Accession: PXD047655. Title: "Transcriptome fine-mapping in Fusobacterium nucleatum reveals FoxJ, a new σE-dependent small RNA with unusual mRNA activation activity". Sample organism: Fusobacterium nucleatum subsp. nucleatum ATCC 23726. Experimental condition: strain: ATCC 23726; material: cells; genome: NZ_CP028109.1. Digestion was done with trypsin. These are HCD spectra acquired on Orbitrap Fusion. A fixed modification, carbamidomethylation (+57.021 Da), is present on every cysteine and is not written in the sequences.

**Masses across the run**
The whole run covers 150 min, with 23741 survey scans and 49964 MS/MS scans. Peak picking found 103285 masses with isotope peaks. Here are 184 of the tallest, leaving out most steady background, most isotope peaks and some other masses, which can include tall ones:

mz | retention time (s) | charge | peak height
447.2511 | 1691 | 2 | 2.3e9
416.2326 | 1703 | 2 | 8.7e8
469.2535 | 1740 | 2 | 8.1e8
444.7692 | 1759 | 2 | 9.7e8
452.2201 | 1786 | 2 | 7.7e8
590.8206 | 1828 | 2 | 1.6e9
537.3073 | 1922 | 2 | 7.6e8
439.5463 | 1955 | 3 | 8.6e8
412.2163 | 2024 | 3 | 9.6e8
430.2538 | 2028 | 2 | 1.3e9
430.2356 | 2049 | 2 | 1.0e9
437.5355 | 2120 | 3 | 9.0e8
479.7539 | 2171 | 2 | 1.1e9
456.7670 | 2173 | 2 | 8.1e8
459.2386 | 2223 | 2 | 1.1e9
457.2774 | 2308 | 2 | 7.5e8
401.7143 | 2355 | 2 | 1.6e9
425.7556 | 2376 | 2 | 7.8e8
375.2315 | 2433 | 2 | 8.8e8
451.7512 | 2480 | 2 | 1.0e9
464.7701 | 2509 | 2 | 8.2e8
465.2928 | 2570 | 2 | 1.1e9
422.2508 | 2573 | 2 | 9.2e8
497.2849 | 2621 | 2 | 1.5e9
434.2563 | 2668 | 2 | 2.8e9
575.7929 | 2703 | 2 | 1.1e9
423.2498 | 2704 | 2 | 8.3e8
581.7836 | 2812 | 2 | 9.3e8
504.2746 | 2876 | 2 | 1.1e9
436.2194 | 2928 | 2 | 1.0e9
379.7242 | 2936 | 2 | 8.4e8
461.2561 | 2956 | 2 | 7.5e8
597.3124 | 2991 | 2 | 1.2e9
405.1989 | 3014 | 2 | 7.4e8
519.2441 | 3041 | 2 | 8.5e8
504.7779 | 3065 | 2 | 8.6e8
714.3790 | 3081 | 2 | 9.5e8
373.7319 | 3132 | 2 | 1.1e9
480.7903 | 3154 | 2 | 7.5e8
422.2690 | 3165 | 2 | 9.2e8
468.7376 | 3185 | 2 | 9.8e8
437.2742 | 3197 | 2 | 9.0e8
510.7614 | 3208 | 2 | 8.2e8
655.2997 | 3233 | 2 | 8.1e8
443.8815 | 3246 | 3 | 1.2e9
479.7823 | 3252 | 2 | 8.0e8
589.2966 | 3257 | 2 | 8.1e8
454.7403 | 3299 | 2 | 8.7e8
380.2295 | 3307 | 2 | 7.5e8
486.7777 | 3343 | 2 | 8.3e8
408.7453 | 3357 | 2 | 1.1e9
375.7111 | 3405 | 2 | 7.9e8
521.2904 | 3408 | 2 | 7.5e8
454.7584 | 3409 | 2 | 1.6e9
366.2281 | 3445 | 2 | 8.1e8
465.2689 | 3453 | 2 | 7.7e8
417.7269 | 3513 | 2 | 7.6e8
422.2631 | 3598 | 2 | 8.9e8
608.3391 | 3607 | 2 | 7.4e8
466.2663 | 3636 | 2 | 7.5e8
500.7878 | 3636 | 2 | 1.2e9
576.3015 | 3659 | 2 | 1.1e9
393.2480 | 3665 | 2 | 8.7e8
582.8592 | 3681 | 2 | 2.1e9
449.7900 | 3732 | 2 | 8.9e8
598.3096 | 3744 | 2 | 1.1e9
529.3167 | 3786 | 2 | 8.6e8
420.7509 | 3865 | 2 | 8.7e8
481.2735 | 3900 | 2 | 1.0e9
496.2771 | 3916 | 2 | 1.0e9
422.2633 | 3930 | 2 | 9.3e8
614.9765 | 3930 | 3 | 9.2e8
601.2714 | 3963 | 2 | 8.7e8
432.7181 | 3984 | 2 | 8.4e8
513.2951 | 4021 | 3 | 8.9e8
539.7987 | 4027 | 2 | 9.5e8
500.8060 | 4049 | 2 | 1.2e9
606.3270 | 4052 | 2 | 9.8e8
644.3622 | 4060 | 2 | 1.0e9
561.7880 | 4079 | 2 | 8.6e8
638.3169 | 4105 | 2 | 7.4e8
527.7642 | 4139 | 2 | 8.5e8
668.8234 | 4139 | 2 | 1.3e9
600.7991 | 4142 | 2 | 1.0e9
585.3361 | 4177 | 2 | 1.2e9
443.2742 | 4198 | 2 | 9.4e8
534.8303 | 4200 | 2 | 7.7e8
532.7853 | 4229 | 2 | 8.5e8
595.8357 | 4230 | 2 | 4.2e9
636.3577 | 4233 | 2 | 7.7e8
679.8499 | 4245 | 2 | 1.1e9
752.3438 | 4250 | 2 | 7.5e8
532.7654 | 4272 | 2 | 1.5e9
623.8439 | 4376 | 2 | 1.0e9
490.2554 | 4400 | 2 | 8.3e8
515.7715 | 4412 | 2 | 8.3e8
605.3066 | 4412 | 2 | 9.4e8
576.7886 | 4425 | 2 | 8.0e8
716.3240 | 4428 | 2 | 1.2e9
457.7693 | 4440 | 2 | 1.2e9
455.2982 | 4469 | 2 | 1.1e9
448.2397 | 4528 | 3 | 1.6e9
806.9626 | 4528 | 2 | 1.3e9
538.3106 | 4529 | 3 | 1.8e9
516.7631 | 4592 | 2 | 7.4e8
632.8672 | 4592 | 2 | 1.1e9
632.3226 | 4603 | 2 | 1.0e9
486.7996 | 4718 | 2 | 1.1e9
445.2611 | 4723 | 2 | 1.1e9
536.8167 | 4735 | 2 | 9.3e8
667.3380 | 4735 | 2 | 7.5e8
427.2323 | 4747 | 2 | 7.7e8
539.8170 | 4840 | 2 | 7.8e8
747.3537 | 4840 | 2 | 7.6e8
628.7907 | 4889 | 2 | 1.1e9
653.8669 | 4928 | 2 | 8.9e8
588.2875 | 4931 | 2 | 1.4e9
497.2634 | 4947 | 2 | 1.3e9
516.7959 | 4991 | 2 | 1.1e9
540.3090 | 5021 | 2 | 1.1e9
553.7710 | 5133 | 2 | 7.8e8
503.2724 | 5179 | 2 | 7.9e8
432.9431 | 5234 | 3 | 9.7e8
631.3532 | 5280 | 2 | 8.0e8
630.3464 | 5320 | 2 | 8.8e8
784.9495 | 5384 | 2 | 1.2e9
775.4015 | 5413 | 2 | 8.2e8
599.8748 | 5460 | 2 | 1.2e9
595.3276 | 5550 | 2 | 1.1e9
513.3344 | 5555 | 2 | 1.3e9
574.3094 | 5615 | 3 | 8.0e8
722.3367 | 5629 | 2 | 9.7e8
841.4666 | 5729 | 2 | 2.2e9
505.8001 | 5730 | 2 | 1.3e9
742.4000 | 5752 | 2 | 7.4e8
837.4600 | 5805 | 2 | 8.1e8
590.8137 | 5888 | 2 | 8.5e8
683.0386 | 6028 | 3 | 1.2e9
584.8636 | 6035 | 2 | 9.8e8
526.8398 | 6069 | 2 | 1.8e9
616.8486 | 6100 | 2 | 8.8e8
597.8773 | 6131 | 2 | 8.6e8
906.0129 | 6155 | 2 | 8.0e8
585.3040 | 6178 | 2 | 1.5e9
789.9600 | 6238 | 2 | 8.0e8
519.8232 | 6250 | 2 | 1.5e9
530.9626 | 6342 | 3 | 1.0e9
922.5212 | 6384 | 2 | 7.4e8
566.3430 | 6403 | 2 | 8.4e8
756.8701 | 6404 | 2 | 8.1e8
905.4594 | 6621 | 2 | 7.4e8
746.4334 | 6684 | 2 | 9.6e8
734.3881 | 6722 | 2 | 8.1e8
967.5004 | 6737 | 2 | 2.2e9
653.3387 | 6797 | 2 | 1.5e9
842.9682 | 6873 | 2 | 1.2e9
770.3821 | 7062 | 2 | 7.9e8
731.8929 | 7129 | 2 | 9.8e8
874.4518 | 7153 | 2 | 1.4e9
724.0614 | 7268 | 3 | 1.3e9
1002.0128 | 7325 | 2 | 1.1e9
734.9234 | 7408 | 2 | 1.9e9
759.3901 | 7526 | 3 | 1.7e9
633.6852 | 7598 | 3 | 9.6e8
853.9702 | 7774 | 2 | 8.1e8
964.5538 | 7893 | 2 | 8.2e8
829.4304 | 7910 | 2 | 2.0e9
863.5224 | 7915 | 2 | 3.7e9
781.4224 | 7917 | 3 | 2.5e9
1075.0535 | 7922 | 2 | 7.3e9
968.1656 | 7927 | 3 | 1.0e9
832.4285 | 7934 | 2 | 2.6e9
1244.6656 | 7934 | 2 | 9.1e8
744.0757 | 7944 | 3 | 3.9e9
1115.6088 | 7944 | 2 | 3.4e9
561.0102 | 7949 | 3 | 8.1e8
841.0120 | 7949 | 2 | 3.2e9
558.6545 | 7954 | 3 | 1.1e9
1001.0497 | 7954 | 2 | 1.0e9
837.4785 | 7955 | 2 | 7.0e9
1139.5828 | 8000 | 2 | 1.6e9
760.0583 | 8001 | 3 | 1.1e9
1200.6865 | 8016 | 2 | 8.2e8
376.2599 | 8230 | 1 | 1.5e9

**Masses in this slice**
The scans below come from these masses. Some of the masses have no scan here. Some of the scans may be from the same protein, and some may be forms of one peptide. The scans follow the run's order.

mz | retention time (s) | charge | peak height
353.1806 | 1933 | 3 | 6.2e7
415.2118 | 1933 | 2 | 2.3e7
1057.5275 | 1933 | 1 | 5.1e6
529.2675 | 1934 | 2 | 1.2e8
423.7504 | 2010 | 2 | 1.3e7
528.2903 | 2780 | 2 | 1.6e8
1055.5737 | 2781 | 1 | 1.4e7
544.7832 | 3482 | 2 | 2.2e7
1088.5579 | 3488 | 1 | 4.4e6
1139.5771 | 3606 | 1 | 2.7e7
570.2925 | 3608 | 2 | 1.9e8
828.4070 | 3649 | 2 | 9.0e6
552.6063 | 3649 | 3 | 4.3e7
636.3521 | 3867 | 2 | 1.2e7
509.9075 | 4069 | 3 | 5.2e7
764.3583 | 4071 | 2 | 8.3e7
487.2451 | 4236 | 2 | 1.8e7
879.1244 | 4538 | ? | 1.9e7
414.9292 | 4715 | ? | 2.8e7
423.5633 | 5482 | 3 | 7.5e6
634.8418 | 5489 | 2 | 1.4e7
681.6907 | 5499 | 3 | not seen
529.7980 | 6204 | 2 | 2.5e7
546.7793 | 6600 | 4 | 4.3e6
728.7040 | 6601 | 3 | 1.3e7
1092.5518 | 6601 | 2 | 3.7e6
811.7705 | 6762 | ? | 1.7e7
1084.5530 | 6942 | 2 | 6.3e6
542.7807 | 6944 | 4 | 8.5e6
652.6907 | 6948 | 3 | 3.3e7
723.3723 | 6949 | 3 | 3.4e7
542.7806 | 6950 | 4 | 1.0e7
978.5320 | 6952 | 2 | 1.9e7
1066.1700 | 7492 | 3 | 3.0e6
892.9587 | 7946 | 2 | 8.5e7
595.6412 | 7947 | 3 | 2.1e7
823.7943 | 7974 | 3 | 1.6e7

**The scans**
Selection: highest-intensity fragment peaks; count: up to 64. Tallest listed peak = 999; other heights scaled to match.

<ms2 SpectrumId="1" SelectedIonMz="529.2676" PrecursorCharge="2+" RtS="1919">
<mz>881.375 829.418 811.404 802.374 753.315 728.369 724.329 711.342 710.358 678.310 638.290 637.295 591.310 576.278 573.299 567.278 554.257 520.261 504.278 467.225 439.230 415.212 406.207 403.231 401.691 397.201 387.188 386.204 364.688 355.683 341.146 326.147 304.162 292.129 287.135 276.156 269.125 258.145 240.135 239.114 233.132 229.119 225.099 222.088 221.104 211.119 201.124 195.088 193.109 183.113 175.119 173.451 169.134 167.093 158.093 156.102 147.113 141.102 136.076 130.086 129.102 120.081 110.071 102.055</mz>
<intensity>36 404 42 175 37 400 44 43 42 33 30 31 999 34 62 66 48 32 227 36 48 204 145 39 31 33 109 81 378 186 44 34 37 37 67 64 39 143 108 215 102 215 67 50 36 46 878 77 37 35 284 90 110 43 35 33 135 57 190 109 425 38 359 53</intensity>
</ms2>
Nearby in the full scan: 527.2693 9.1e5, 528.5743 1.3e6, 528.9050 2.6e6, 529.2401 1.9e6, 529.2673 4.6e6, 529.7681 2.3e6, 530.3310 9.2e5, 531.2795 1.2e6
Peaks accounted for: [(175.119, "y1+"), (304.162, "y2+"), (403.231, "y3+"), (504.278, "y4+"), (591.310, "y5+"), (728.369, "y6+"), (364.688, "y6++"), (829.418, "y7+"), (415.212, "y7++"), (229.119, "b2+"), (467.225, "b4+"), (554.257, "b5+"), (158.093, "y1-NH3+"), (287.135, "y2-NH3+"), (386.204, "y3-NH3+"), (573.299, "y5-H2O+"), (710.358, "y6-H2O+"), (711.342, "y6-NH3+"), (355.683, "y6-H2O++"), (811.404, "y7-H2O+"), (406.207, "y7-H2O++"), (637.295, "b6-H2O+"), (201.124, "a2+"), (439.230, "a4+"), (520.261, "precursor-H2O++"), (211.119, "internal-TH-CO"), (221.104, "internal-TH-H2O"), (225.099, "internal-HS"), (239.114, "internal-TH"), (326.147, "internal-THS"), (102.055, "imm. E"), (110.071, "imm. H")]
Best match: DITHSTVER
Match confidence: 99%
Also possible: none

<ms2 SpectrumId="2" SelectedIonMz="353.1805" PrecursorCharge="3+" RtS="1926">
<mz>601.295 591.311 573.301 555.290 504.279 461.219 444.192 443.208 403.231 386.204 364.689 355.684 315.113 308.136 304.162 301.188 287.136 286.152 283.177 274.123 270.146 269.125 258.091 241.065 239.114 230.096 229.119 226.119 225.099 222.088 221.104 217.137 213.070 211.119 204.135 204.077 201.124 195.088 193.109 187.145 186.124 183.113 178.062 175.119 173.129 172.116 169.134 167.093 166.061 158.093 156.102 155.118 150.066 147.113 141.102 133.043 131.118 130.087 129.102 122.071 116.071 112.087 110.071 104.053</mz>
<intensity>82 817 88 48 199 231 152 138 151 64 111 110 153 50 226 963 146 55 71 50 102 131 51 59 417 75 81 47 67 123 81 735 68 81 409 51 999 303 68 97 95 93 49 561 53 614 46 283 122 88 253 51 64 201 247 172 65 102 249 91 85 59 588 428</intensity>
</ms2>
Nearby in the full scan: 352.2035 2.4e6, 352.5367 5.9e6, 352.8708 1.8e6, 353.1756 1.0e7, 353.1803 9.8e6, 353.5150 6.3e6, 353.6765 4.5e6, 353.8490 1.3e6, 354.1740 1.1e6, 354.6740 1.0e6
The same neutral mass as scan 1, in a different charge state and at about the same time. The peaks in common include scan 1's b2+, y1+, y2+, y3+, y4+, y5+ and y6++.
Peaks accounted for: [(175.119, "y1+"), (304.162, "y2+"), (403.231, "y3+"), (504.279, "y4+"), (591.311, "y5+"), (364.689, "y6++"), (229.119, "b2+"), (158.093, "y1-NH3+"), (286.152, "y2-H2O+"), (287.136, "y2-NH3+"), (386.204, "y3-NH3+"), (573.301, "y5-H2O+"), (355.684, "y6-H2O++"), (201.124, "a2+"), (110.071, "imm. H"), (112.087, "imm. R-NH3")]
Best match: DITHSTVER
Match confidence: 99%
Also possible: none

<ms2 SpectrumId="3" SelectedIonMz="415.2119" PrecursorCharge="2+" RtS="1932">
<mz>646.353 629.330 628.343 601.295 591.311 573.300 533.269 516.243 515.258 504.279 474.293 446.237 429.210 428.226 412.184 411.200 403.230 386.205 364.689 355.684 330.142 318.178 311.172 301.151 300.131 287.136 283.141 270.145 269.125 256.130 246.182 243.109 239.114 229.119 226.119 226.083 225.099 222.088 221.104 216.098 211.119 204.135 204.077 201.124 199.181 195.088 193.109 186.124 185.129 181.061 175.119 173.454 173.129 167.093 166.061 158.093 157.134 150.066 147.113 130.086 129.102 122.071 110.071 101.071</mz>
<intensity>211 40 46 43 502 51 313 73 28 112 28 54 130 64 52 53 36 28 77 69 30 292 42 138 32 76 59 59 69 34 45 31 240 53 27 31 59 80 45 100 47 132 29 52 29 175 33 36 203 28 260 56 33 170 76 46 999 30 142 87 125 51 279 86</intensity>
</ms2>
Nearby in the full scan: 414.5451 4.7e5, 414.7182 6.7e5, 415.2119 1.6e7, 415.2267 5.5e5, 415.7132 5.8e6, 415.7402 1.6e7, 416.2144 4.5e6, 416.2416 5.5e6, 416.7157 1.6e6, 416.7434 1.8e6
Against scan 2, the neutral mass is about 228.11 Da lighter. The two peak together, so the shorter may have broken off the longer in the ion source. The peaks in common include that scan's y1+, y3+, y4+, y5+ and y6++.
Peaks accounted for: [(175.119, "y1+"), (403.230, "y3+"), (504.279, "y4+"), (591.311, "y5+"), (364.689, "y6++"), (239.114, "b2+"), (158.093, "y1-NH3+"), (287.136, "y2-NH3+"), (386.205, "y3-NH3+"), (573.300, "y5-H2O+"), (355.684, "y6-H2O++"), (221.104, "b2-H2O+"), (211.119, "a2+"), (110.071, "imm. H")]
Best match: THSTVER
Match confidence: 99%
Also possible: none

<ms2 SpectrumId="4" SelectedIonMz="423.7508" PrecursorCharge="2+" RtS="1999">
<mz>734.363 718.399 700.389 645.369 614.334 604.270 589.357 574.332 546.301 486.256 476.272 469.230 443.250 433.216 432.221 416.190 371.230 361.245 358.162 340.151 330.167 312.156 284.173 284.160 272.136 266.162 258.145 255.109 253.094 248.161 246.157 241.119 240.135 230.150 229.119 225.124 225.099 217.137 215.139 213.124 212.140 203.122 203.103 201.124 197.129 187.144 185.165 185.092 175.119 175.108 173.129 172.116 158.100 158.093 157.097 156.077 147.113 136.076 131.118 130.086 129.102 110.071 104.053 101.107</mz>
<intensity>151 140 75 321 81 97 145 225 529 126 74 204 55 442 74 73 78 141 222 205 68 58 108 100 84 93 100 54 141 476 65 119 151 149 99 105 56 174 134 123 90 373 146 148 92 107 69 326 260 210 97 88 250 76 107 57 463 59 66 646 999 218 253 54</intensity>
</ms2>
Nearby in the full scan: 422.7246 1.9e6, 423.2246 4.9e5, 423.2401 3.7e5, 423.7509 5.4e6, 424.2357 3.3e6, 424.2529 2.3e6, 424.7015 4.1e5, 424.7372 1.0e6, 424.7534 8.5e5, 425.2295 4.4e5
Peaks accounted for: [(147.113, "y1+"), (248.161, "y2+"), (361.245, "y3+"), (476.272, "y4+"), (589.357, "y5+"), (718.399, "y6+"), (258.145, "b2+"), (371.230, "b3+"), (486.256, "b4+"), (700.389, "b6+"), (129.102, "y1-H2O+"), (130.086, "y1-NH3+"), (240.135, "b2-H2O+"), (241.119, "b2-NH3+"), (469.230, "b4-NH3+"), (101.107, "a1+"), (230.150, "a2+"), (312.156, "internal-DIT-H2O"), (330.167, "internal-DIT"), (340.151, "internal-ELD-H2O"), (358.162, "internal-ELD"), (443.250, "internal-LDIT")]
Best match: KELDITK
Match confidence: 99%
Also possible: none

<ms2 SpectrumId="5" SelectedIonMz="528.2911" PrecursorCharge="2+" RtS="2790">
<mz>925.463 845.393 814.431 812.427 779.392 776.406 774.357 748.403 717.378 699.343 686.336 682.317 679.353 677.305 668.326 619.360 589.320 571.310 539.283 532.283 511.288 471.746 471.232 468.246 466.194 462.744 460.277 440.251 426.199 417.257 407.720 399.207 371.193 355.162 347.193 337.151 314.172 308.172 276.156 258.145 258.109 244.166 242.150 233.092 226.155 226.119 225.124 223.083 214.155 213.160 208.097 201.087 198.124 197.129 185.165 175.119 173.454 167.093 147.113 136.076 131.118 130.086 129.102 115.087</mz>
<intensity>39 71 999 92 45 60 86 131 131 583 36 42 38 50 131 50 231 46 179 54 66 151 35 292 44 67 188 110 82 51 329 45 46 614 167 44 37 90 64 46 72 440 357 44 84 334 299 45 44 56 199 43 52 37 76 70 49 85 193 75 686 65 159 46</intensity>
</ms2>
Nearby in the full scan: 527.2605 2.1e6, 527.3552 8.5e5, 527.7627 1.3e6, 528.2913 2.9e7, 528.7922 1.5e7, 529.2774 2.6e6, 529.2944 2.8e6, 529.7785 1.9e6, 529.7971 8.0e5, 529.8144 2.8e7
Peaks accounted for: [(147.113, "y1+"), (276.156, "y2+"), (347.193, "y3+"), (460.277, "y4+"), (589.320, "y5+"), (717.378, "y6+"), (814.431, "y7+"), (407.720, "y7++"), (471.746, "y8++"), (242.150, "b2+"), (129.102, "y1-H2O+"), (130.086, "y1-NH3+"), (258.145, "y2-H2O+"), (571.310, "y5-H2O+"), (399.207, "y7-NH3++"), (925.463, "y8-NH3+"), (462.744, "y8-H2O++"), (225.124, "b2-NH3+"), (214.155, "a2+"), (314.172, "internal-EIA"), (337.151, "internal-PQE-H2O"), (355.162, "internal-PQE"), (371.193, "internal-QEI"), (468.246, "internal-PQEI"), (539.283, "internal-PQEIA"), (668.326, "internal-PQEIAE")]
Best match: LQPQEIAEK
Match confidence: 99%
Also possible: none

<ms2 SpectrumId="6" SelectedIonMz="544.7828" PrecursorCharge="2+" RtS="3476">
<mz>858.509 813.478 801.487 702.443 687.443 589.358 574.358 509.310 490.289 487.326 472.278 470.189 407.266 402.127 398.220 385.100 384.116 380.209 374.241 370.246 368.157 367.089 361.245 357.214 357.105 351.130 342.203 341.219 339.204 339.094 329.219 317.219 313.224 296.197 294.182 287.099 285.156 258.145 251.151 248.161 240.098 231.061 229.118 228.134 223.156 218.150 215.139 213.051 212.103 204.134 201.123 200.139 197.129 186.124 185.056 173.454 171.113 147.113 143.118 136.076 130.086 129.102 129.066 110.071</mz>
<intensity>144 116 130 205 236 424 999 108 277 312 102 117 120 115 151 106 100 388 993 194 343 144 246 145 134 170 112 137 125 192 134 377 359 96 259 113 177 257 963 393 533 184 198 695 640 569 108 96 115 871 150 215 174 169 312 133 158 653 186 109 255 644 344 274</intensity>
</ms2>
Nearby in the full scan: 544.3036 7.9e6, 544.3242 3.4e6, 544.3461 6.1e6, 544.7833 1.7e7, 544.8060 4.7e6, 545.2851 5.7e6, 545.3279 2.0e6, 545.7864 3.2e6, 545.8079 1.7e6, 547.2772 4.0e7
Peaks accounted for: [(147.113, "y1+"), (218.150, "y2+"), (317.219, "y3+"), (374.241, "y4+"), (487.326, "y5+"), (574.358, "y6+"), (687.443, "y7+"), (801.487, "y8+"), (858.509, "y9+"), (231.061, "b2+"), (402.127, "b4+"), (129.102, "y1-H2O+"), (130.086, "y1-NH3+"), (200.139, "y2-H2O+"), (201.123, "y2-NH3+"), (357.214, "y4-NH3+"), (213.051, "b2-H2O+"), (384.116, "b4-H2O+"), (385.100, "b4-NH3+"), (228.134, "internal-GVA"), (258.145, "internal-SLG"), (285.156, "internal-GNI"), (287.099, "internal-N(+0.98)GN"), (341.219, "internal-LGVA")]
Best match: DN(+0.98)GNISLGVAK
Match confidence: 98%
Also possible: none

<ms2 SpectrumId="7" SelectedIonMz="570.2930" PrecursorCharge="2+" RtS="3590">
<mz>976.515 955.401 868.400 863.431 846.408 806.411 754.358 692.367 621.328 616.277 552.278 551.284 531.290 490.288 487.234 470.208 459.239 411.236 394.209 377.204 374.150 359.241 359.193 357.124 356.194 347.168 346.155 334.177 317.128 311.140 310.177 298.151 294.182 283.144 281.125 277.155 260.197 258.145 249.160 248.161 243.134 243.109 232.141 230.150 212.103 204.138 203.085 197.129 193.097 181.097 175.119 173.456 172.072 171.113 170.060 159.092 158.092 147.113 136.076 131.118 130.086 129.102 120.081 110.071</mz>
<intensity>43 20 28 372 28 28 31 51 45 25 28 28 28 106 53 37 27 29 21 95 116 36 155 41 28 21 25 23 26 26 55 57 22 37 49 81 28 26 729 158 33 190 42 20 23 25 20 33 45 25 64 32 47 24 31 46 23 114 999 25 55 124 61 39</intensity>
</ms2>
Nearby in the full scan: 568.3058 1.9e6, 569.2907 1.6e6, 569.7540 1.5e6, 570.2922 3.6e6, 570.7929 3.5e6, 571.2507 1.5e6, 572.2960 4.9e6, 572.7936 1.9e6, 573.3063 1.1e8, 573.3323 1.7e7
Peaks accounted for: [(147.113, "y1+"), (248.161, "y2+"), (377.204, "y3+"), (490.288, "y4+"), (621.328, "y5+"), (692.367, "y6+"), (806.411, "y7+"), (863.431, "y8+"), (976.515, "y9+"), (277.155, "b2+"), (334.177, "b3+"), (129.102, "y1-H2O+"), (130.086, "y1-NH3+"), (230.150, "y2-H2O+"), (359.193, "y3-H2O+"), (846.408, "y8-NH3+"), (249.160, "a2+"), (171.113, "internal-IG"), (172.072, "internal-GN"), (203.085, "internal-AM"), (243.109, "internal-GNA"), (243.134, "internal-IE"), (317.128, "internal-NAM"), (356.194, "internal-IGNA"), (374.150, "internal-GNAM"), (136.076, "imm. Y")]
Best match: YIGNAMIETK
Match confidence: 99%
Also possible: none

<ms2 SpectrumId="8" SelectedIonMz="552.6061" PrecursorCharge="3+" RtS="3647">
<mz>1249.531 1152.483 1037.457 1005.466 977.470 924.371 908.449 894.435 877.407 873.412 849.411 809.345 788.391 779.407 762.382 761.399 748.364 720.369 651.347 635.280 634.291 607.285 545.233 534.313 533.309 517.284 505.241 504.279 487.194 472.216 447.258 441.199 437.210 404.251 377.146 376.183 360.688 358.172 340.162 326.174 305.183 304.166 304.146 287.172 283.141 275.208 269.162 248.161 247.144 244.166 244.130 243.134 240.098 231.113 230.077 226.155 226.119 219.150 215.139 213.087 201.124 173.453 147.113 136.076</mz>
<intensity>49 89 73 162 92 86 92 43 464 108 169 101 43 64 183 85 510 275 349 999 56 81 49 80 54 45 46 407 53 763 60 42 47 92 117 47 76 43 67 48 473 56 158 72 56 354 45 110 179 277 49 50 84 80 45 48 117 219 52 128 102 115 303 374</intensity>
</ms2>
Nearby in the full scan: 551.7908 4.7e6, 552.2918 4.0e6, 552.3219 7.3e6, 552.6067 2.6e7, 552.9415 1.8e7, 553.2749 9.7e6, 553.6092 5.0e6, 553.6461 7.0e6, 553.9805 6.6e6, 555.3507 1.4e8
Peaks accounted for: [(147.113, "y1+"), (275.208, "y2+"), (447.258, "y4+"), (504.279, "y5+"), (651.347, "y6+"), (326.174, "y6++"), (779.407, "y7+"), (908.449, "y8+"), (472.216, "b4+"), (635.280, "b5+"), (748.364, "b6+"), (877.407, "b7+"), (1005.466, "b8+"), (244.130, "y5-NH3++"), (761.399, "y7-H2O+"), (762.382, "y7-NH3+"), (340.162, "b3-NH3+"), (607.285, "a5+"), (720.369, "a6+"), (849.411, "a7+"), (977.470, "a8+"), (215.139, "internal-LE-CO"), (230.077, "internal-GGD"), (243.134, "internal-LE"), (358.172, "internal-GGDK"), (377.146, "internal-FGGD"), (136.076, "imm. Y")]
Best match: AREDYLEQFGGDKK
Match confidence: 99%
Also possible: none

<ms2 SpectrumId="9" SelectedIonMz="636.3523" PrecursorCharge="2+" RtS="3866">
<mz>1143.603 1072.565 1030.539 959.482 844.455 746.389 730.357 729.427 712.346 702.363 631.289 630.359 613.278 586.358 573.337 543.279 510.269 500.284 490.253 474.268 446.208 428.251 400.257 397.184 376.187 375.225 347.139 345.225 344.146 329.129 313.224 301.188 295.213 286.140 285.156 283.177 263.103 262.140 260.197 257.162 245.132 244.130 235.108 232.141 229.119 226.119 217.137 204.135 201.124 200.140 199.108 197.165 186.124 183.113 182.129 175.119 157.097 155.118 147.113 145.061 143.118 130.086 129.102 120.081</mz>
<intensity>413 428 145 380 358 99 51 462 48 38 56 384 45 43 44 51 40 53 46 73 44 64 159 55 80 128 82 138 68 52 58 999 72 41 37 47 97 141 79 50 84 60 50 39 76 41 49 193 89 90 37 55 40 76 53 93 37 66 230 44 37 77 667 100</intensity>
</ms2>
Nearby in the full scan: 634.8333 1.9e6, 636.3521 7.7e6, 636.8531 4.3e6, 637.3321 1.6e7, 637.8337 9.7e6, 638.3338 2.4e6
Peaks accounted for: [(175.119, "y1+"), (232.141, "y2+"), (345.225, "y3+"), (474.268, "y4+"), (573.337, "y5+"), (630.359, "y6+"), (729.427, "y7+"), (844.455, "y8+"), (959.482, "y9+"), (1072.565, "y10+"), (1143.603, "y11+"), (200.140, "b2+"), (313.224, "b3+"), (428.251, "b4+"), (543.279, "b5+"), (182.129, "b2-H2O+"), (183.113, "b2-NH3+"), (295.213, "b3-H2O+"), (129.102, "internal-VG-CO"), (157.097, "internal-VG"), (201.124, "internal-LD-CO"), (229.119, "internal-LD"), (286.140, "internal-GVE"), (344.146, "internal-LDD")]
Best match: KALDDVGVELGR
Match confidence: 99%
Also possible: none
Looks chimeric with: SGVGGGICSVVPGK, charge 2, m/z 637.33; its peaks: b2+ 145.061, y1+ 147.113, y2+ 204.135, b3+ 244.130, y3+ 301.188, y4+ 400.257, y6+ 586.358, y7+ 746.389, y11+ 1030.539

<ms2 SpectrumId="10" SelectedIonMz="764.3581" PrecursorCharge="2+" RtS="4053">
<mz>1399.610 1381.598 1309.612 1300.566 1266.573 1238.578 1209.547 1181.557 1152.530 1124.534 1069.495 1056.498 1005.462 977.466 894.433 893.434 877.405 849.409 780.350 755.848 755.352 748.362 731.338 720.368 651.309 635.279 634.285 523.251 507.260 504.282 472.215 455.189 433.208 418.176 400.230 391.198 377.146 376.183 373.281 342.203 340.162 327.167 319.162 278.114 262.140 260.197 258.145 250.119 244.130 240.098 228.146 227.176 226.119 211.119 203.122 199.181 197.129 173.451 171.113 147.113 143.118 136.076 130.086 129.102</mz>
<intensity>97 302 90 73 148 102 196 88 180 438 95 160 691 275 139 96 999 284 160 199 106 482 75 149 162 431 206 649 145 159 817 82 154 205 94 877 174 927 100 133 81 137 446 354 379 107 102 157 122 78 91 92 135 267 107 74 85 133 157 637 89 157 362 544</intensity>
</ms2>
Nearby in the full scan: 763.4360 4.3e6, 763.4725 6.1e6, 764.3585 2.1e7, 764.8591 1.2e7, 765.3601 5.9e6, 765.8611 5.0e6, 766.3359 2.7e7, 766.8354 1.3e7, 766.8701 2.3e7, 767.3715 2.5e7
Against scan 8, the neutral mass is about 128.09 Da lighter. Recurring here: scan 8's b4+, b5+, b6+, b7+, b8+ and y1+. Moved by the same mass: that scan's y4+ to 319.162 (y3+ here), y5+ to 376.183 (y4+ here), y6+ to 523.251 (y5+ here), y7+ to 651.309 (y6+ here), y8+ to 780.350 (y7+ here).
Peaks accounted for: [(147.113, "y1+"), (262.140, "y2+"), (319.162, "y3+"), (376.183, "y4+"), (523.251, "y5+"), (651.309, "y6+"), (780.350, "y7+"), (893.434, "y8+"), (1056.498, "y9+"), (1300.566, "y11+"), (228.146, "b2+"), (472.215, "b4+"), (635.279, "b5+"), (748.362, "b6+"), (877.405, "b7+"), (1005.462, "b8+"), (1152.530, "b9+"), (1209.547, "b10+"), (1266.573, "b11+"), (1381.598, "b12+"), (129.102, "y1-H2O+"), (130.086, "y1-NH3+"), (244.130, "y2-H2O+"), (634.285, "y6-NH3+"), (211.119, "b2-NH3+"), (340.162, "b3-NH3+"), (455.189, "b4-NH3+"), (731.338, "b6-NH3+"), (720.368, "a6+"), (849.409, "a7+"), (977.466, "a8+"), (1124.534, "a9+"), (1181.557, "a10+"), (1238.578, "a11+"), (755.352, "precursor-H2O++"), (755.848, "precursor-NH3++"), (377.146, "internal-FGGD"), (136.076, "imm. Y")]
Best match: AREDYLEQFGGDK
Match confidence: 99%
Also possible: none

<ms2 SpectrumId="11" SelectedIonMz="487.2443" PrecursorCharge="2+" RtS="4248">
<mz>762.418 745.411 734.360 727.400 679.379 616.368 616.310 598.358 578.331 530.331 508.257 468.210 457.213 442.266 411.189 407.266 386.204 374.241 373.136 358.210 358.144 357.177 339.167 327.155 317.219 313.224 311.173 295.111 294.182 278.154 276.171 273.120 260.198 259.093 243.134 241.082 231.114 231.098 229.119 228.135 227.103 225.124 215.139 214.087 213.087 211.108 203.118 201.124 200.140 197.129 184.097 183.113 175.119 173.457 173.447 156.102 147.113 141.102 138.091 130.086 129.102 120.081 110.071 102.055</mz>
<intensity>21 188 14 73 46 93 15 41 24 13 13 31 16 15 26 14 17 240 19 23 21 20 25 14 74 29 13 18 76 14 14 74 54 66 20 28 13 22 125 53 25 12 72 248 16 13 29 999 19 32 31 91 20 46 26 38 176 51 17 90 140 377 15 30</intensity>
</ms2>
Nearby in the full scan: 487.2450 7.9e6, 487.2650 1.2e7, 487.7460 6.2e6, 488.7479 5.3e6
Peaks accounted for: [(147.113, "y1+"), (294.182, "y2+"), (407.266, "y3+"), (578.331, "y5+"), (679.379, "y6+"), (295.111, "b2+"), (129.102, "y1-H2O+"), (130.086, "y1-NH3+"), (276.171, "y2-H2O+"), (762.418, "y7-CH4SO+"), (231.114, "b2-CH4SO+"), (616.310, "b6-CH4SO+"), (120.081, "imm. F")]
Best match: FM(+15.99)TGNIFK
Match confidence: 99%
Also possible: none

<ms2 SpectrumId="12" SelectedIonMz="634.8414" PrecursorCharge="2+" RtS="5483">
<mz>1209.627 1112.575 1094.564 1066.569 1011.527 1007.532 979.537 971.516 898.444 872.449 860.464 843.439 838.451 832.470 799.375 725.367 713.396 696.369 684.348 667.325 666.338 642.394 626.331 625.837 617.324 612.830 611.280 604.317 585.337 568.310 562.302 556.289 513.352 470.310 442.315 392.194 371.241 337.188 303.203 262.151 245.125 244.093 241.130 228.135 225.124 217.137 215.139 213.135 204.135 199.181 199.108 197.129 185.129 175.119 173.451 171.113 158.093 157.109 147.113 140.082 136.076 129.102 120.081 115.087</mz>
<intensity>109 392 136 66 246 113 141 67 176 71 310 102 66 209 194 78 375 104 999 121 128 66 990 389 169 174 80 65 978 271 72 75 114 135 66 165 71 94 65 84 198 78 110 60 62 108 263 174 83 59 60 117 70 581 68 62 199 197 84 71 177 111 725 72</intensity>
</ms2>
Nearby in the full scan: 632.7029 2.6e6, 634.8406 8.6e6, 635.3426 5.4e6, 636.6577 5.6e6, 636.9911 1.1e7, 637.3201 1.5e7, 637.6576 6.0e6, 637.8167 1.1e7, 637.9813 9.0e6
Peaks accounted for: [(175.119, "y1+"), (262.151, "y2+"), (556.289, "y4+"), (684.348, "y5+"), (799.375, "y6+"), (898.444, "y7+"), (1011.527, "y8+"), (1112.575, "y9+"), (371.241, "b3+"), (470.310, "b4+"), (585.337, "b5+"), (713.396, "b6+"), (860.464, "b7+"), (1007.532, "b8+"), (1094.564, "b9+"), (157.109, "y1-H2O+"), (158.093, "y1-NH3+"), (245.125, "y2-NH3+"), (392.194, "y3-NH3+"), (666.338, "y5-H2O+"), (667.325, "y5-NH3+"), (241.130, "b2-NH3+"), (568.310, "b5-NH3+"), (696.369, "b6-NH3+"), (843.439, "b7-NH3+"), (442.315, "a4+"), (832.470, "a7+"), (979.537, "a8+"), (1066.569, "a9+"), (625.837, "precursor-H2O++"), (626.331, "precursor-NH3++"), (197.129, "internal-TL-H2O"), (215.139, "internal-TL"), (244.093, "internal-DQ"), (120.081, "imm. F")]
Best match: RTLVDQFFSR
Match confidence: 99%
Also possible: none
Looks chimeric with: EIGMLYCVVGK, charge 2, m/z 634.82; its peaks: y1+ 147.113, y2+ 204.135, y3+ 303.203, y5+ 562.302, y6+ 725.367, y7+ 838.451

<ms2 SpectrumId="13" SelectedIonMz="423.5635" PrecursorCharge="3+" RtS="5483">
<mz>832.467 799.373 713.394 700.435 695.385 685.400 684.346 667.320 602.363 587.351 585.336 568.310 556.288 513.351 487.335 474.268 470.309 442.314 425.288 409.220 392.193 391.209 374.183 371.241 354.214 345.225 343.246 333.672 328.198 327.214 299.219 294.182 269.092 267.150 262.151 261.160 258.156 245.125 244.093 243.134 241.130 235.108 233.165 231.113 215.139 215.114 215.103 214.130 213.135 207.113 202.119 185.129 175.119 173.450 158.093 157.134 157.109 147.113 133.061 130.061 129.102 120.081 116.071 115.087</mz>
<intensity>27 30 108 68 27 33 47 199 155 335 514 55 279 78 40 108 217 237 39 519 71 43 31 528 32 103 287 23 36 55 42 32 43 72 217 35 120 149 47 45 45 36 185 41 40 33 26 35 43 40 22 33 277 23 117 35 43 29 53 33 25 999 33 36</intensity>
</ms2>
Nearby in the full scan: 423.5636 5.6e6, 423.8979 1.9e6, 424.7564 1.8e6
Same neutral mass as scan 12, at another charge and at about the same time. Shared peaks include that scan's b4+, b5+, b6+, y1+, y2+, y4+, y5+ and y6+.
Peaks accounted for: [(175.119, "y1+"), (262.151, "y2+"), (409.220, "y3+"), (556.288, "y4+"), (684.346, "y5+"), (799.373, "y6+"), (258.156, "b2+"), (371.241, "b3+"), (470.309, "b4+"), (585.336, "b5+"), (713.394, "b6+"), (157.109, "y1-H2O+"), (158.093, "y1-NH3+"), (245.125, "y2-NH3+"), (391.209, "y3-H2O+"), (392.193, "y3-NH3+"), (667.320, "y5-NH3+"), (333.672, "y5-H2O++"), (241.130, "b2-NH3+"), (354.214, "b3-NH3+"), (568.310, "b5-NH3+"), (695.385, "b6-H2O+"), (343.246, "a3+"), (442.314, "a4+"), (685.400, "a6+"), (207.113, "internal-FS-CO"), (215.103, "internal-VD"), (215.139, "internal-TL"), (235.108, "internal-FS"), (244.093, "internal-DQ"), (120.081, "imm. F")]
Best match: RTLVDQFFSR
Match confidence: 99%
Also possible: none

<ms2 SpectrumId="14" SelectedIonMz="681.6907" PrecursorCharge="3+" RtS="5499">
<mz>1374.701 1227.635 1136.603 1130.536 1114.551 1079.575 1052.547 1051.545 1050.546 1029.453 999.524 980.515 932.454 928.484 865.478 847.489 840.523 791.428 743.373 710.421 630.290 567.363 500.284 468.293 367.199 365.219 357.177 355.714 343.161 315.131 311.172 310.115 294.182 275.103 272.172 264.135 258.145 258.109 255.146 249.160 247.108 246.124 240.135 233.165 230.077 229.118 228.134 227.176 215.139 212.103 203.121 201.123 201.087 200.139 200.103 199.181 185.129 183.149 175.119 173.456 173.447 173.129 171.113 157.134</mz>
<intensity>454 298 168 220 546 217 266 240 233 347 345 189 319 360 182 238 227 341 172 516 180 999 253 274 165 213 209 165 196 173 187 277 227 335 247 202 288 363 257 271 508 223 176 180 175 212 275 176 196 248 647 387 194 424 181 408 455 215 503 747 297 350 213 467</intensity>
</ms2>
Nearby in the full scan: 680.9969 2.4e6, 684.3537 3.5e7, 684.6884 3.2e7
Peaks accounted for: [(175.119, "y1+"), (791.428, "y7+"), (928.484, "y8+"), (999.524, "y9+"), (1114.551, "y10+"), (1227.635, "y11+"), (1374.701, "y12+"), (185.129, "b2+"), (157.134, "a2+")]
Best match: IAADAQVFIDAHSTVTVER
Match confidence: 90%
Also possible: none

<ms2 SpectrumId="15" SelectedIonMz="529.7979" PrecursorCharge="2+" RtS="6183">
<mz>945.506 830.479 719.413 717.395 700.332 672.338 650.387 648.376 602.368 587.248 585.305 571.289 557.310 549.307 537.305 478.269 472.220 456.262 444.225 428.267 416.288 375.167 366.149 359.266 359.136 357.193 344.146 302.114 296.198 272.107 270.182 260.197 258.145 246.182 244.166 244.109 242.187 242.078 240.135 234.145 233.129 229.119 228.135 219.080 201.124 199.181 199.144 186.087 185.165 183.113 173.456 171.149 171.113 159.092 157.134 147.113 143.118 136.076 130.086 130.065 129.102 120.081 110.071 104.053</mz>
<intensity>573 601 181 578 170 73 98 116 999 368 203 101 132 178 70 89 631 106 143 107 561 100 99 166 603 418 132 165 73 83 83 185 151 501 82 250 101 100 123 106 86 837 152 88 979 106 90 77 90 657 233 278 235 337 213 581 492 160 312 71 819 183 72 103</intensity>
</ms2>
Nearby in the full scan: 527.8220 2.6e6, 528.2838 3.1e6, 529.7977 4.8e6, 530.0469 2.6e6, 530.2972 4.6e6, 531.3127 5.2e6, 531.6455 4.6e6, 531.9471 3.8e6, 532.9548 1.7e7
Peaks accounted for: [(147.113, "y1+"), (246.182, "y2+"), (359.266, "y3+"), (416.288, "y4+"), (602.368, "y5+"), (717.395, "y6+"), (830.479, "y7+"), (945.506, "y8+"), (229.119, "b2+"), (700.332, "b6+"), (129.102, "y1-H2O+"), (130.086, "y1-NH3+"), (201.124, "a2+"), (672.338, "a6+"), (143.118, "internal-GL-CO"), (171.113, "internal-GL"), (244.109, "internal-WG"), (270.182, "internal-GLV"), (302.114, "internal-DW"), (344.146, "internal-DLD"), (357.193, "internal-WGL"), (359.136, "internal-DWG"), (456.262, "internal-WGLV"), (472.220, "internal-LDWG"), (159.092, "imm. W")]
Best match: LDLDWGLVK
Match confidence: 99%
Also possible: none
Looks chimeric with: KKPYNPMINAGAIAVASMIK, charge 4, m/z 530.05; its peaks: y2+ 260.197, y4+ 478.269, y5+ 549.307, y6+ 648.376, y7+ 719.413

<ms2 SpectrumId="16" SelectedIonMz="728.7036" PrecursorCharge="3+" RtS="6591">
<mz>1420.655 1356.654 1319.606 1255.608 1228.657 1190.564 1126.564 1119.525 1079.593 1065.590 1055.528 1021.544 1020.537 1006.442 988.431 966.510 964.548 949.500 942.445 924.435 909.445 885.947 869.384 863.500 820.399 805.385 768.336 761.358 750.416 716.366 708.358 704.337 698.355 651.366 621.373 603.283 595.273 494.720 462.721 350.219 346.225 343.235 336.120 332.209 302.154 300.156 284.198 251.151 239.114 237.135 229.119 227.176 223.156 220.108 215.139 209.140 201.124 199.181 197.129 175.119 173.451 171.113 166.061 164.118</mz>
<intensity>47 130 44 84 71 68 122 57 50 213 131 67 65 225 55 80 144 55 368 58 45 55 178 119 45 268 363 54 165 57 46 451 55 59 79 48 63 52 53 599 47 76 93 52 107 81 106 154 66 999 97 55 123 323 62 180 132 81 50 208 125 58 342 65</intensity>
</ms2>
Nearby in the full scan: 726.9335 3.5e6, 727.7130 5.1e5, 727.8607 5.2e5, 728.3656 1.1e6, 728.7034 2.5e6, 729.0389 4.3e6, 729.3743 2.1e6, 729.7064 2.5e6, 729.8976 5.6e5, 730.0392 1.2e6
Peaks accounted for: [(175.119, "y1+"), (768.336, "y6+"), (869.384, "y7+"), (1006.442, "y8+"), (1119.525, "y9+"), (1190.564, "y10+"), (1319.606, "y11+"), (1420.655, "y12+"), (237.135, "b2+"), (350.219, "b3+"), (651.366, "b6+"), (704.337, "y6-CH4SO+"), (805.385, "y7-CH4SO+"), (942.445, "y8-CH4SO+"), (988.431, "y8-H2O+"), (494.720, "y8-H2O++"), (1055.528, "y9-CH4SO+"), (1126.564, "y10-CH4SO+"), (1255.608, "y11-CH4SO+"), (1356.654, "y12-CH4SO+"), (332.209, "b3-H2O+"), (209.140, "a2+"), (284.198, "internal-LLG"), (302.154, "internal-LGM")]
Best match: VHLLGMLTEAIHTPFM(+15.99)SDR
Match confidence: 99%
Also possible: none

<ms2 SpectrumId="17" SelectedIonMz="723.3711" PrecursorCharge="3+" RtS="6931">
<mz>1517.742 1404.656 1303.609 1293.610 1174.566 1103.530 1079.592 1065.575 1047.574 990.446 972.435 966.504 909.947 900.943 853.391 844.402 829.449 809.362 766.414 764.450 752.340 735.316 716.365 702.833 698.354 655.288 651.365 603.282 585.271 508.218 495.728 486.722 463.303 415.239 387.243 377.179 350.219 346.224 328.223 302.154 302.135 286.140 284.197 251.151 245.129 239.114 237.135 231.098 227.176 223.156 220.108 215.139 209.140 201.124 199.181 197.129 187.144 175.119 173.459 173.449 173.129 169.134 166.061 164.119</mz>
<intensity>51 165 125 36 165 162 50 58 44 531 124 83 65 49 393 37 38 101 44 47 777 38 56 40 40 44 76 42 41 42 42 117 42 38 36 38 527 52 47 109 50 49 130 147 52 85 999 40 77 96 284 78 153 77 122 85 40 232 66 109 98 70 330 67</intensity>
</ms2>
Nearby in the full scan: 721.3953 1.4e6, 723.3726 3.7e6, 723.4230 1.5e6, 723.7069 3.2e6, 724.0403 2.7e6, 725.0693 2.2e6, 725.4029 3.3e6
Compared with scan 16, the neutral mass is about 16.00 Da lighter. The peaks in common include that scan's b2+, b3+, b6+ and y1+. Shifted by that mass: that scan's y6+ to 752.340, y7+ to 853.391, y8+ to 990.446, y9+ to 1103.530, y10+ to 1174.566.
Peaks accounted for: [(175.119, "y1+"), (377.179, "y3+"), (508.218, "y4+"), (655.288, "y5+"), (752.340, "y6+"), (853.391, "y7+"), (990.446, "y8+"), (495.728, "y8++"), (1103.530, "y9+"), (1174.566, "y10+"), (1303.609, "y11+"), (1404.656, "y12+"), (702.833, "y12++"), (1517.742, "y13+"), (909.947, "y16++"), (237.135, "b2+"), (350.219, "b3+"), (463.303, "b4+"), (651.365, "b6+"), (764.450, "b7+"), (1065.575, "b10+"), (735.316, "y6-NH3+"), (972.435, "y8-H2O+"), (486.722, "y8-H2O++"), (844.402, "y15-H2O++"), (900.943, "y16-H2O++"), (1047.574, "b10-H2O+"), (209.140, "a2+"), (187.144, "internal-LT-CO"), (197.129, "internal-LT-H2O"), (199.181, "internal-LL-CO"), (215.139, "internal-LT"), (223.156, "internal-HL-CO"), (227.176, "internal-LL"), (231.098, "internal-TE"), (239.114, "internal-HT"), (245.129, "internal-PF"), (251.151, "internal-HL"), (284.197, "internal-LLG"), (302.135, "internal-TEA"), (302.154, "internal-LGM"), (415.239, "internal-LLGM")]
Best match: VHLLGMLTEAIHTPFMSDR
Match confidence: 99%
Also possible: none

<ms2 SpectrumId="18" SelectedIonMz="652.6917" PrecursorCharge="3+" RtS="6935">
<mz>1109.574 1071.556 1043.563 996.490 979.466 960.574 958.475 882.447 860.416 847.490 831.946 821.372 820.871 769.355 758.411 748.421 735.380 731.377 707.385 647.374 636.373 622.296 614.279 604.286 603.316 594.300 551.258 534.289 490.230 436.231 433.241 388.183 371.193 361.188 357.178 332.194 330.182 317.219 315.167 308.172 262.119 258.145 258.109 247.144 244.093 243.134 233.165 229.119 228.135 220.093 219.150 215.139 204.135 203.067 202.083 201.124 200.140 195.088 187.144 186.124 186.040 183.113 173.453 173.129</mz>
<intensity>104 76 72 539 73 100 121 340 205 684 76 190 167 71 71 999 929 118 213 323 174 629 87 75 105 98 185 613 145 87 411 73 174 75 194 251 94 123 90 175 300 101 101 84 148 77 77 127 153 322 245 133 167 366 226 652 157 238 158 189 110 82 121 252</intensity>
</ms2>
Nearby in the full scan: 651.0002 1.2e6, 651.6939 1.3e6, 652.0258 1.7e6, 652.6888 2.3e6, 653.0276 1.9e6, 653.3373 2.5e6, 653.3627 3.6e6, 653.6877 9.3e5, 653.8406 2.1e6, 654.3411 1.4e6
Peaks accounted for: [(332.194, "y3+"), (433.241, "y4+"), (534.289, "y5+"), (647.374, "y6+"), (748.421, "y7+"), (847.490, "y8+"), (960.574, "y9+"), (195.088, "b2+"), (308.172, "b3+"), (436.231, "b4+"), (551.258, "b5+"), (622.296, "b6+"), (735.380, "b7+"), (882.447, "b8+"), (996.490, "b9+"), (1109.574, "b10+"), (258.145, "y2-NH3+"), (315.167, "y3-NH3+"), (604.286, "b6-H2O+"), (979.466, "b9-NH3+"), (594.300, "a6+"), (707.385, "a7+"), (173.129, "internal-VT-CO"), (183.113, "internal-VT-H2O"), (187.144, "internal-TI-CO"), (200.140, "internal-NI-CO"), (201.124, "internal-VT"), (215.139, "internal-TI"), (228.135, "internal-NI"), (244.093, "internal-QD"), (262.119, "internal-FN"), (357.178, "internal-IQD"), (388.183, "internal-TTGQ")]
Best match: GHIQDALFNIVTITTGQK
Match confidence: 99%
Also possible: none
Looks chimeric with: DIYQRPANLFVATFIGK, charge 3, m/z 651.69; its peaks: y2+ 204.135, b2+ 229.119, y3+ 317.219, y6+ 636.373, b8+ 958.475, b9+ 1071.556

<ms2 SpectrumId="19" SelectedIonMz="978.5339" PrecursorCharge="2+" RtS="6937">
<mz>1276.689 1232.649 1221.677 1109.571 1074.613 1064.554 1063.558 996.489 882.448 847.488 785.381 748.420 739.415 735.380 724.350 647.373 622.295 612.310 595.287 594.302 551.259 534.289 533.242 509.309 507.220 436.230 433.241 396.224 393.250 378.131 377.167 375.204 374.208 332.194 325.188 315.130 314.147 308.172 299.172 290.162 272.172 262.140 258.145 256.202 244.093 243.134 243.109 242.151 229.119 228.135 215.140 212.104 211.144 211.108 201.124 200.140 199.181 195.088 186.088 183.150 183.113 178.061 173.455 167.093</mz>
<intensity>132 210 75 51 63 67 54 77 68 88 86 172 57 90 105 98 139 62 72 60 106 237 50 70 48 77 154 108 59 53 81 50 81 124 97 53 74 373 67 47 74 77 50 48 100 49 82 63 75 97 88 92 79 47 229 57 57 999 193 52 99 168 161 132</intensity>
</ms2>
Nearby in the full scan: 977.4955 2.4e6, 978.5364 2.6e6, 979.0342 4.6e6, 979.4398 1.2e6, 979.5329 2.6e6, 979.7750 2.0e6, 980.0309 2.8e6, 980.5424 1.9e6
The same neutral mass as scan 18, in a different charge state and at about the same time. The peaks in common include that scan's b9+, b10+, y3+, y4+, y5+, y6+, y7+ and y8+.
Peaks accounted for: [(332.194, "y3+"), (433.241, "y4+"), (534.289, "y5+"), (647.373, "y6+"), (748.420, "y7+"), (847.488, "y8+"), (1074.613, "y10+"), (1221.677, "y11+"), (195.088, "b2+"), (308.172, "b3+"), (436.230, "b4+"), (551.259, "b5+"), (622.295, "b6+"), (735.380, "b7+"), (882.448, "b8+"), (996.489, "b9+"), (1109.571, "b10+"), (258.145, "y2-NH3+"), (290.162, "b3-H2O+"), (533.242, "b5-H2O+"), (167.093, "a2+"), (594.302, "a6+"), (183.113, "internal-VT-H2O"), (186.088, "internal-GQ"), (200.140, "internal-NI-CO"), (201.124, "internal-VT"), (215.140, "internal-TI"), (228.135, "internal-NI"), (242.151, "internal-IQ"), (244.093, "internal-QD"), (315.130, "internal-QDA"), (375.204, "internal-LFN")]
Best match: GHIQDALFNIVTITTGQK
Match confidence: 99%
Also possible: none

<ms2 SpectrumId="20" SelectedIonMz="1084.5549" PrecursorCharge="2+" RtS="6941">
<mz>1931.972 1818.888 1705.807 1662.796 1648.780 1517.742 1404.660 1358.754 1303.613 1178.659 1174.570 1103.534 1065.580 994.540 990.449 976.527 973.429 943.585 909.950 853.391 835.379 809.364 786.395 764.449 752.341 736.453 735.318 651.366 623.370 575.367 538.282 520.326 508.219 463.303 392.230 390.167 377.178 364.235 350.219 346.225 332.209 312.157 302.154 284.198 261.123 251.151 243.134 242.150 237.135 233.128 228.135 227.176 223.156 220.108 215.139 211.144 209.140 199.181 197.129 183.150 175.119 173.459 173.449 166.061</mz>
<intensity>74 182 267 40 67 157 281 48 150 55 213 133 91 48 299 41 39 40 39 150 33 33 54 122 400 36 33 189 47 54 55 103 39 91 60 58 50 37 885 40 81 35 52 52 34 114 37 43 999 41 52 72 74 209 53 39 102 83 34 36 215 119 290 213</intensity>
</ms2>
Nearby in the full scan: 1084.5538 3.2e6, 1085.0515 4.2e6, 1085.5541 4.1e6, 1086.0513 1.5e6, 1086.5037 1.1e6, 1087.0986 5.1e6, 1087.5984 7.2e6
The same neutral mass as scan 17, at another charge and at about the same time. Recurring here: that scan's y7+, y8+, y9+, y10+, y11+, y12+, y13+ and y16++.
Peaks accounted for: [(175.119, "y1+"), (377.178, "y3+"), (508.219, "y4+"), (752.341, "y6+"), (853.391, "y7+"), (990.449, "y8+"), (1103.534, "y9+"), (1174.570, "y10+"), (1303.613, "y11+"), (1404.660, "y12+"), (1517.742, "y13+"), (1648.780, "y14+"), (1705.807, "y15+"), (1818.888, "y16+"), (909.950, "y16++"), (1931.972, "y17+"), (237.135, "b2+"), (350.219, "b3+"), (463.303, "b4+"), (520.326, "b5+"), (651.366, "b6+"), (764.449, "b7+"), (994.540, "b9+"), (1065.580, "b10+"), (1178.659, "b11+"), (735.318, "y6-NH3+"), (835.379, "y7-H2O+"), (973.429, "y8-NH3+"), (332.209, "b3-H2O+"), (976.527, "b9-H2O+"), (209.140, "a2+"), (623.370, "a6+"), (736.453, "a7+"), (197.129, "internal-LT-H2O"), (199.181, "internal-LL-CO"), (215.139, "internal-LT"), (223.156, "internal-HL-CO"), (227.176, "internal-LL"), (251.151, "internal-HL"), (284.198, "internal-LLG"), (302.154, "internal-LGM"), (364.235, "internal-HLL")]
Best match: VHLLGMLTEAIHTPFMSDR
Match confidence: 99%
Also possible: none

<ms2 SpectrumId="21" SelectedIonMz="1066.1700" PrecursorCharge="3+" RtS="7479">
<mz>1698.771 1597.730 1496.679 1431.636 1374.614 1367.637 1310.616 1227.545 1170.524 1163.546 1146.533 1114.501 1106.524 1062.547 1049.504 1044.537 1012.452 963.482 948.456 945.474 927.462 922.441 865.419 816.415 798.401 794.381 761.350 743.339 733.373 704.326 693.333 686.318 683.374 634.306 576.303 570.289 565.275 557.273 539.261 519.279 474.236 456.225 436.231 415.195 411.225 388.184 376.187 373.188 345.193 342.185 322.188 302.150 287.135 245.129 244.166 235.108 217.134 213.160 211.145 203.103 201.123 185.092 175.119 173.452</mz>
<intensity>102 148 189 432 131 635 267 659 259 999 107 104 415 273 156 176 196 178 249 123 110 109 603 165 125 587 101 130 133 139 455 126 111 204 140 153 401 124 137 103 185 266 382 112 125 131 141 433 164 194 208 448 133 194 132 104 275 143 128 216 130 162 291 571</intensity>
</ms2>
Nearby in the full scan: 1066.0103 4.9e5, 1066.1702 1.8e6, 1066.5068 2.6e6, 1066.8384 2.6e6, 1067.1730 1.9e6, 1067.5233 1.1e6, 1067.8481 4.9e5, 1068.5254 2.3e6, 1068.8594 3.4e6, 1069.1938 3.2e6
Peaks accounted for: [(175.119, "y1+"), (322.188, "y2+"), (436.231, "y3+"), (565.275, "y4+"), (693.333, "y5+"), (794.381, "y6+"), (865.419, "y7+"), (1012.452, "y8+"), (1170.524, "y10+"), (1227.545, "y11+"), (1374.614, "y12+"), (1431.636, "y13+"), (203.103, "b2+"), (388.184, "b4+"), (816.415, "b8+"), (963.482, "b9+"), (1062.547, "b10+"), (948.456, "y8-CH4SO+"), (1049.504, "y9-CH4SO+"), (1106.524, "y10-CH4SO+"), (1163.546, "y11-CH4SO+"), (1310.616, "y12-CH4SO+"), (1367.637, "y13-CH4SO+"), (1496.679, "y14-CH4SO+"), (1597.730, "y15-CH4SO+"), (1698.771, "y16-CH4SO+"), (185.092, "b2-H2O+"), (570.289, "b6-H2O+"), (683.374, "b7-H2O+"), (798.401, "b8-H2O+"), (945.474, "b9-H2O+"), (1044.537, "b10-H2O+"), (201.123, "internal-SL"), (217.134, "internal-PF-CO"), (245.129, "internal-PF"), (287.135, "internal-TGQ"), (302.150, "internal-PFG"), (373.188, "internal-PFGA"), (376.187, "internal-LDF"), (474.236, "internal-PFGAT")]
Best match: TTGQSLLDFVPFGATTEGFGGTM(+15.99)ATQENFR
Match confidence: 99%
Also possible: none

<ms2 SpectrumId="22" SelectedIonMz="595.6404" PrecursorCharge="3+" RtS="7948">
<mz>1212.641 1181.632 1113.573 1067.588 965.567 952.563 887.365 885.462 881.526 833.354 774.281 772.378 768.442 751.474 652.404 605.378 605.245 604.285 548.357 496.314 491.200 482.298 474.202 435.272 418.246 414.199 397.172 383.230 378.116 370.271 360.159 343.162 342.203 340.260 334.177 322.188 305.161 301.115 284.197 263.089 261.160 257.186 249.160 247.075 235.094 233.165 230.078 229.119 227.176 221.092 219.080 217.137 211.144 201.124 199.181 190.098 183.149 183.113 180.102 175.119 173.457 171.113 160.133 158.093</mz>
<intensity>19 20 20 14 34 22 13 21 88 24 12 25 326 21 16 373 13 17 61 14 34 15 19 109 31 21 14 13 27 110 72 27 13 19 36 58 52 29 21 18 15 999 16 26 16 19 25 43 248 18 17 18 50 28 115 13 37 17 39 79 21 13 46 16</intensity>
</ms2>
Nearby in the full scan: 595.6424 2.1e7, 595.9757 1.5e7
Peaks accounted for: [(175.119, "y1+"), (322.188, "y2+"), (435.272, "y3+"), (548.357, "y4+"), (605.378, "y5+"), (768.442, "y6+"), (881.526, "y7+"), (952.563, "y8+"), (1067.588, "y9+"), (1181.632, "y10+"), (229.119, "b2+"), (360.159, "b3+"), (491.200, "b4+"), (604.285, "b5+"), (833.354, "b7+"), (158.093, "y1-NH3+"), (305.161, "y2-NH3+"), (418.246, "y3-NH3+"), (887.365, "b8-NH3+"), (201.124, "a2+"), (284.197, "internal-GIL"), (301.115, "internal-NDA"), (334.177, "internal-LYG"), (343.162, "internal-LND"), (378.116, "internal-DMM"), (414.199, "internal-LNDA"), (474.202, "internal-MLND")]
Best match: LDMMLNDALYGILFR
Match confidence: 99%
Also possible: none

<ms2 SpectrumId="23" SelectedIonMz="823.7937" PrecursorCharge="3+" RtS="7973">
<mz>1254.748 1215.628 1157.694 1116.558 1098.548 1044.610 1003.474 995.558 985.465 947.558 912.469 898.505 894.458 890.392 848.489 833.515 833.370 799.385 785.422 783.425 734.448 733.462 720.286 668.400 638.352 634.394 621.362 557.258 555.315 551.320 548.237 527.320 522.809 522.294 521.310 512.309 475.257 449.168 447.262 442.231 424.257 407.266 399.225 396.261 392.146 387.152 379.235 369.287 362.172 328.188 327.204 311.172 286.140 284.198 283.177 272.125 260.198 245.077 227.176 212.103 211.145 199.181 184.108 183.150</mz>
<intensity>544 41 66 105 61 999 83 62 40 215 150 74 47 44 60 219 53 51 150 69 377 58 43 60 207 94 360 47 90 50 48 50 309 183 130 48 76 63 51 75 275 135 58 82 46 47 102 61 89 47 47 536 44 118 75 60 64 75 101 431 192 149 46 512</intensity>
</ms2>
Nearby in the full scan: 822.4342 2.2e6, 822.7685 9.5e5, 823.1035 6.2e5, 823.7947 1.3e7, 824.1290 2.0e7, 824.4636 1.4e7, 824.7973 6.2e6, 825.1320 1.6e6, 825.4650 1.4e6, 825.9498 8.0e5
Peaks accounted for: [(260.198, "y2+"), (407.266, "y3+"), (522.294, "y4+"), (621.362, "y5+"), (734.448, "y6+"), (833.515, "y7+"), (947.558, "y8+"), (1044.610, "y9+"), (522.809, "y9++"), (1157.694, "y10+"), (1254.748, "y11+"), (227.176, "b2+"), (284.198, "b3+"), (512.309, "b5+"), (668.400, "b7+"), (783.425, "b8+"), (912.469, "b9+"), (1116.558, "b11+"), (1215.628, "b12+"), (551.320, "b6-H2O+"), (894.458, "b9-H2O+"), (1098.548, "b11-H2O+"), (199.181, "a2+"), (183.150, "internal-PL-CO"), (184.108, "internal-PN-CO"), (211.145, "internal-PL"), (212.103, "internal-PN"), (245.077, "internal-DE"), (272.125, "internal-DGV"), (286.140, "internal-GID"), (311.172, "internal-PNV"), (327.204, "internal-NVI"), (328.188, "internal-IVD"), (362.172, "internal-VDF"), (387.152, "internal-DGVD"), (392.146, "internal-DEF"), (399.225, "internal-LGID"), (424.257, "internal-LPNV"), (449.168, "internal-DEFG"), (475.257, "internal-IVDF"), (521.310, "internal-PLPNV"), (634.394, "internal-PLPNVI"), (638.352, "internal-PNVIVD")]
Best match: LLGIDGVDEFGVPLPNVIVDFIK
Match confidence: 99%
Also possible: none

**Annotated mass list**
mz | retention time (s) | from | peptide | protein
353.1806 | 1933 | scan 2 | DITHSTVER | FN1863
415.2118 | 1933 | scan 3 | THSTVER | FN1863
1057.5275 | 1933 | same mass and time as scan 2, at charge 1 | DITHSTVER | FN1863
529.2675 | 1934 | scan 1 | DITHSTVER | FN1863
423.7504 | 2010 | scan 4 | KELDITK | FN1863
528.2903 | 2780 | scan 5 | LQPQEIAEK | FN1863
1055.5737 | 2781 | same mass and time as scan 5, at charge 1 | LQPQEIAEK | FN1863
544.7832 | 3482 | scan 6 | DN(+0.98)GNISLGVAK | FN1863
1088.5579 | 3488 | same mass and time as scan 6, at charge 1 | DN(+0.98)GNISLGVAK | FN1863
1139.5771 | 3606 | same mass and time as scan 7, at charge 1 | YIGNAMIETK | FN1863
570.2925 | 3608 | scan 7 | YIGNAMIETK | FN1863
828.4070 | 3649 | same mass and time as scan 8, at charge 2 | AREDYLEQFGGDKK | FN1863
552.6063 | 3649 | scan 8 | AREDYLEQFGGDKK | FN1863
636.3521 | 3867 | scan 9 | KALDDVGVELGR | FN1863
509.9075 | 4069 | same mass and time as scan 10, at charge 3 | AREDYLEQFGGDK | FN1863
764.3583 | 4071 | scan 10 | AREDYLEQFGGDK | FN1863
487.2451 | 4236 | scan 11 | FM(+15.99)TGNIFK | FN1863
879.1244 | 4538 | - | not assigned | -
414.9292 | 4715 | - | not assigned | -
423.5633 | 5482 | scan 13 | RTLVDQFFSR | FN1863
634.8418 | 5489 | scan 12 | RTLVDQFFSR | FN1863
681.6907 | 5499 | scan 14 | IAADAQVFIDAHSTVTVER | FN1863
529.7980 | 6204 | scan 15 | LDLDWGLVK | FN1863
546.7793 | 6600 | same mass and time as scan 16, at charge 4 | VHLLGMLTEAIHTPFM(+15.99)SDR | FN1863
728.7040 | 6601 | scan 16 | VHLLGMLTEAIHTPFM(+15.99)SDR | FN1863
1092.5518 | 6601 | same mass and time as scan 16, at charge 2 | VHLLGMLTEAIHTPFM(+15.99)SDR | FN1863
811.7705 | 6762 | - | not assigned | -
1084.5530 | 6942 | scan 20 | VHLLGMLTEAIHTPFMSDR | FN1863
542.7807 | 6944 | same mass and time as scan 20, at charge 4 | VHLLGMLTEAIHTPFMSDR | FN1863
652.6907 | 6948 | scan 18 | GHIQDALFNIVTITTGQK | FN1863
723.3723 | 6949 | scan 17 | VHLLGMLTEAIHTPFMSDR | FN1863
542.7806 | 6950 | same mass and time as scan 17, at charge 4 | VHLLGMLTEAIHTPFMSDR | FN1863
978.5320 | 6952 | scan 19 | GHIQDALFNIVTITTGQK | FN1863
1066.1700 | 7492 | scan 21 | TTGQSLLDFVPFGATTEGFGGTM(+15.99)ATQENFR | FN1863
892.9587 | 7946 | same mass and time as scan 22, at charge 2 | LDMMLNDALYGILFR | FN1863
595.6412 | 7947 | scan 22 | LDMMLNDALYGILFR | FN1863
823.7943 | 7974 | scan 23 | LLGIDGVDEFGVPLPNVIVDFIK | FN1863

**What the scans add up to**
- Scans 1, 2, 3, 4, 5, 6, 7, 8, 9, 10, 11, 12, 13, 14, 15, 16, 17, 18, 19, 20, 21, 22 and 23: 18 peptides of Lysine 5,6-aminomutase alpha subunit (FN1863, Q8RHX7). These scans cover residues 4-12, 21-39, 44-96, 100-106, 121-129, 136-149, 185-214, 218-229, 254-268, 274-283 and 377-421 of its 518 residues.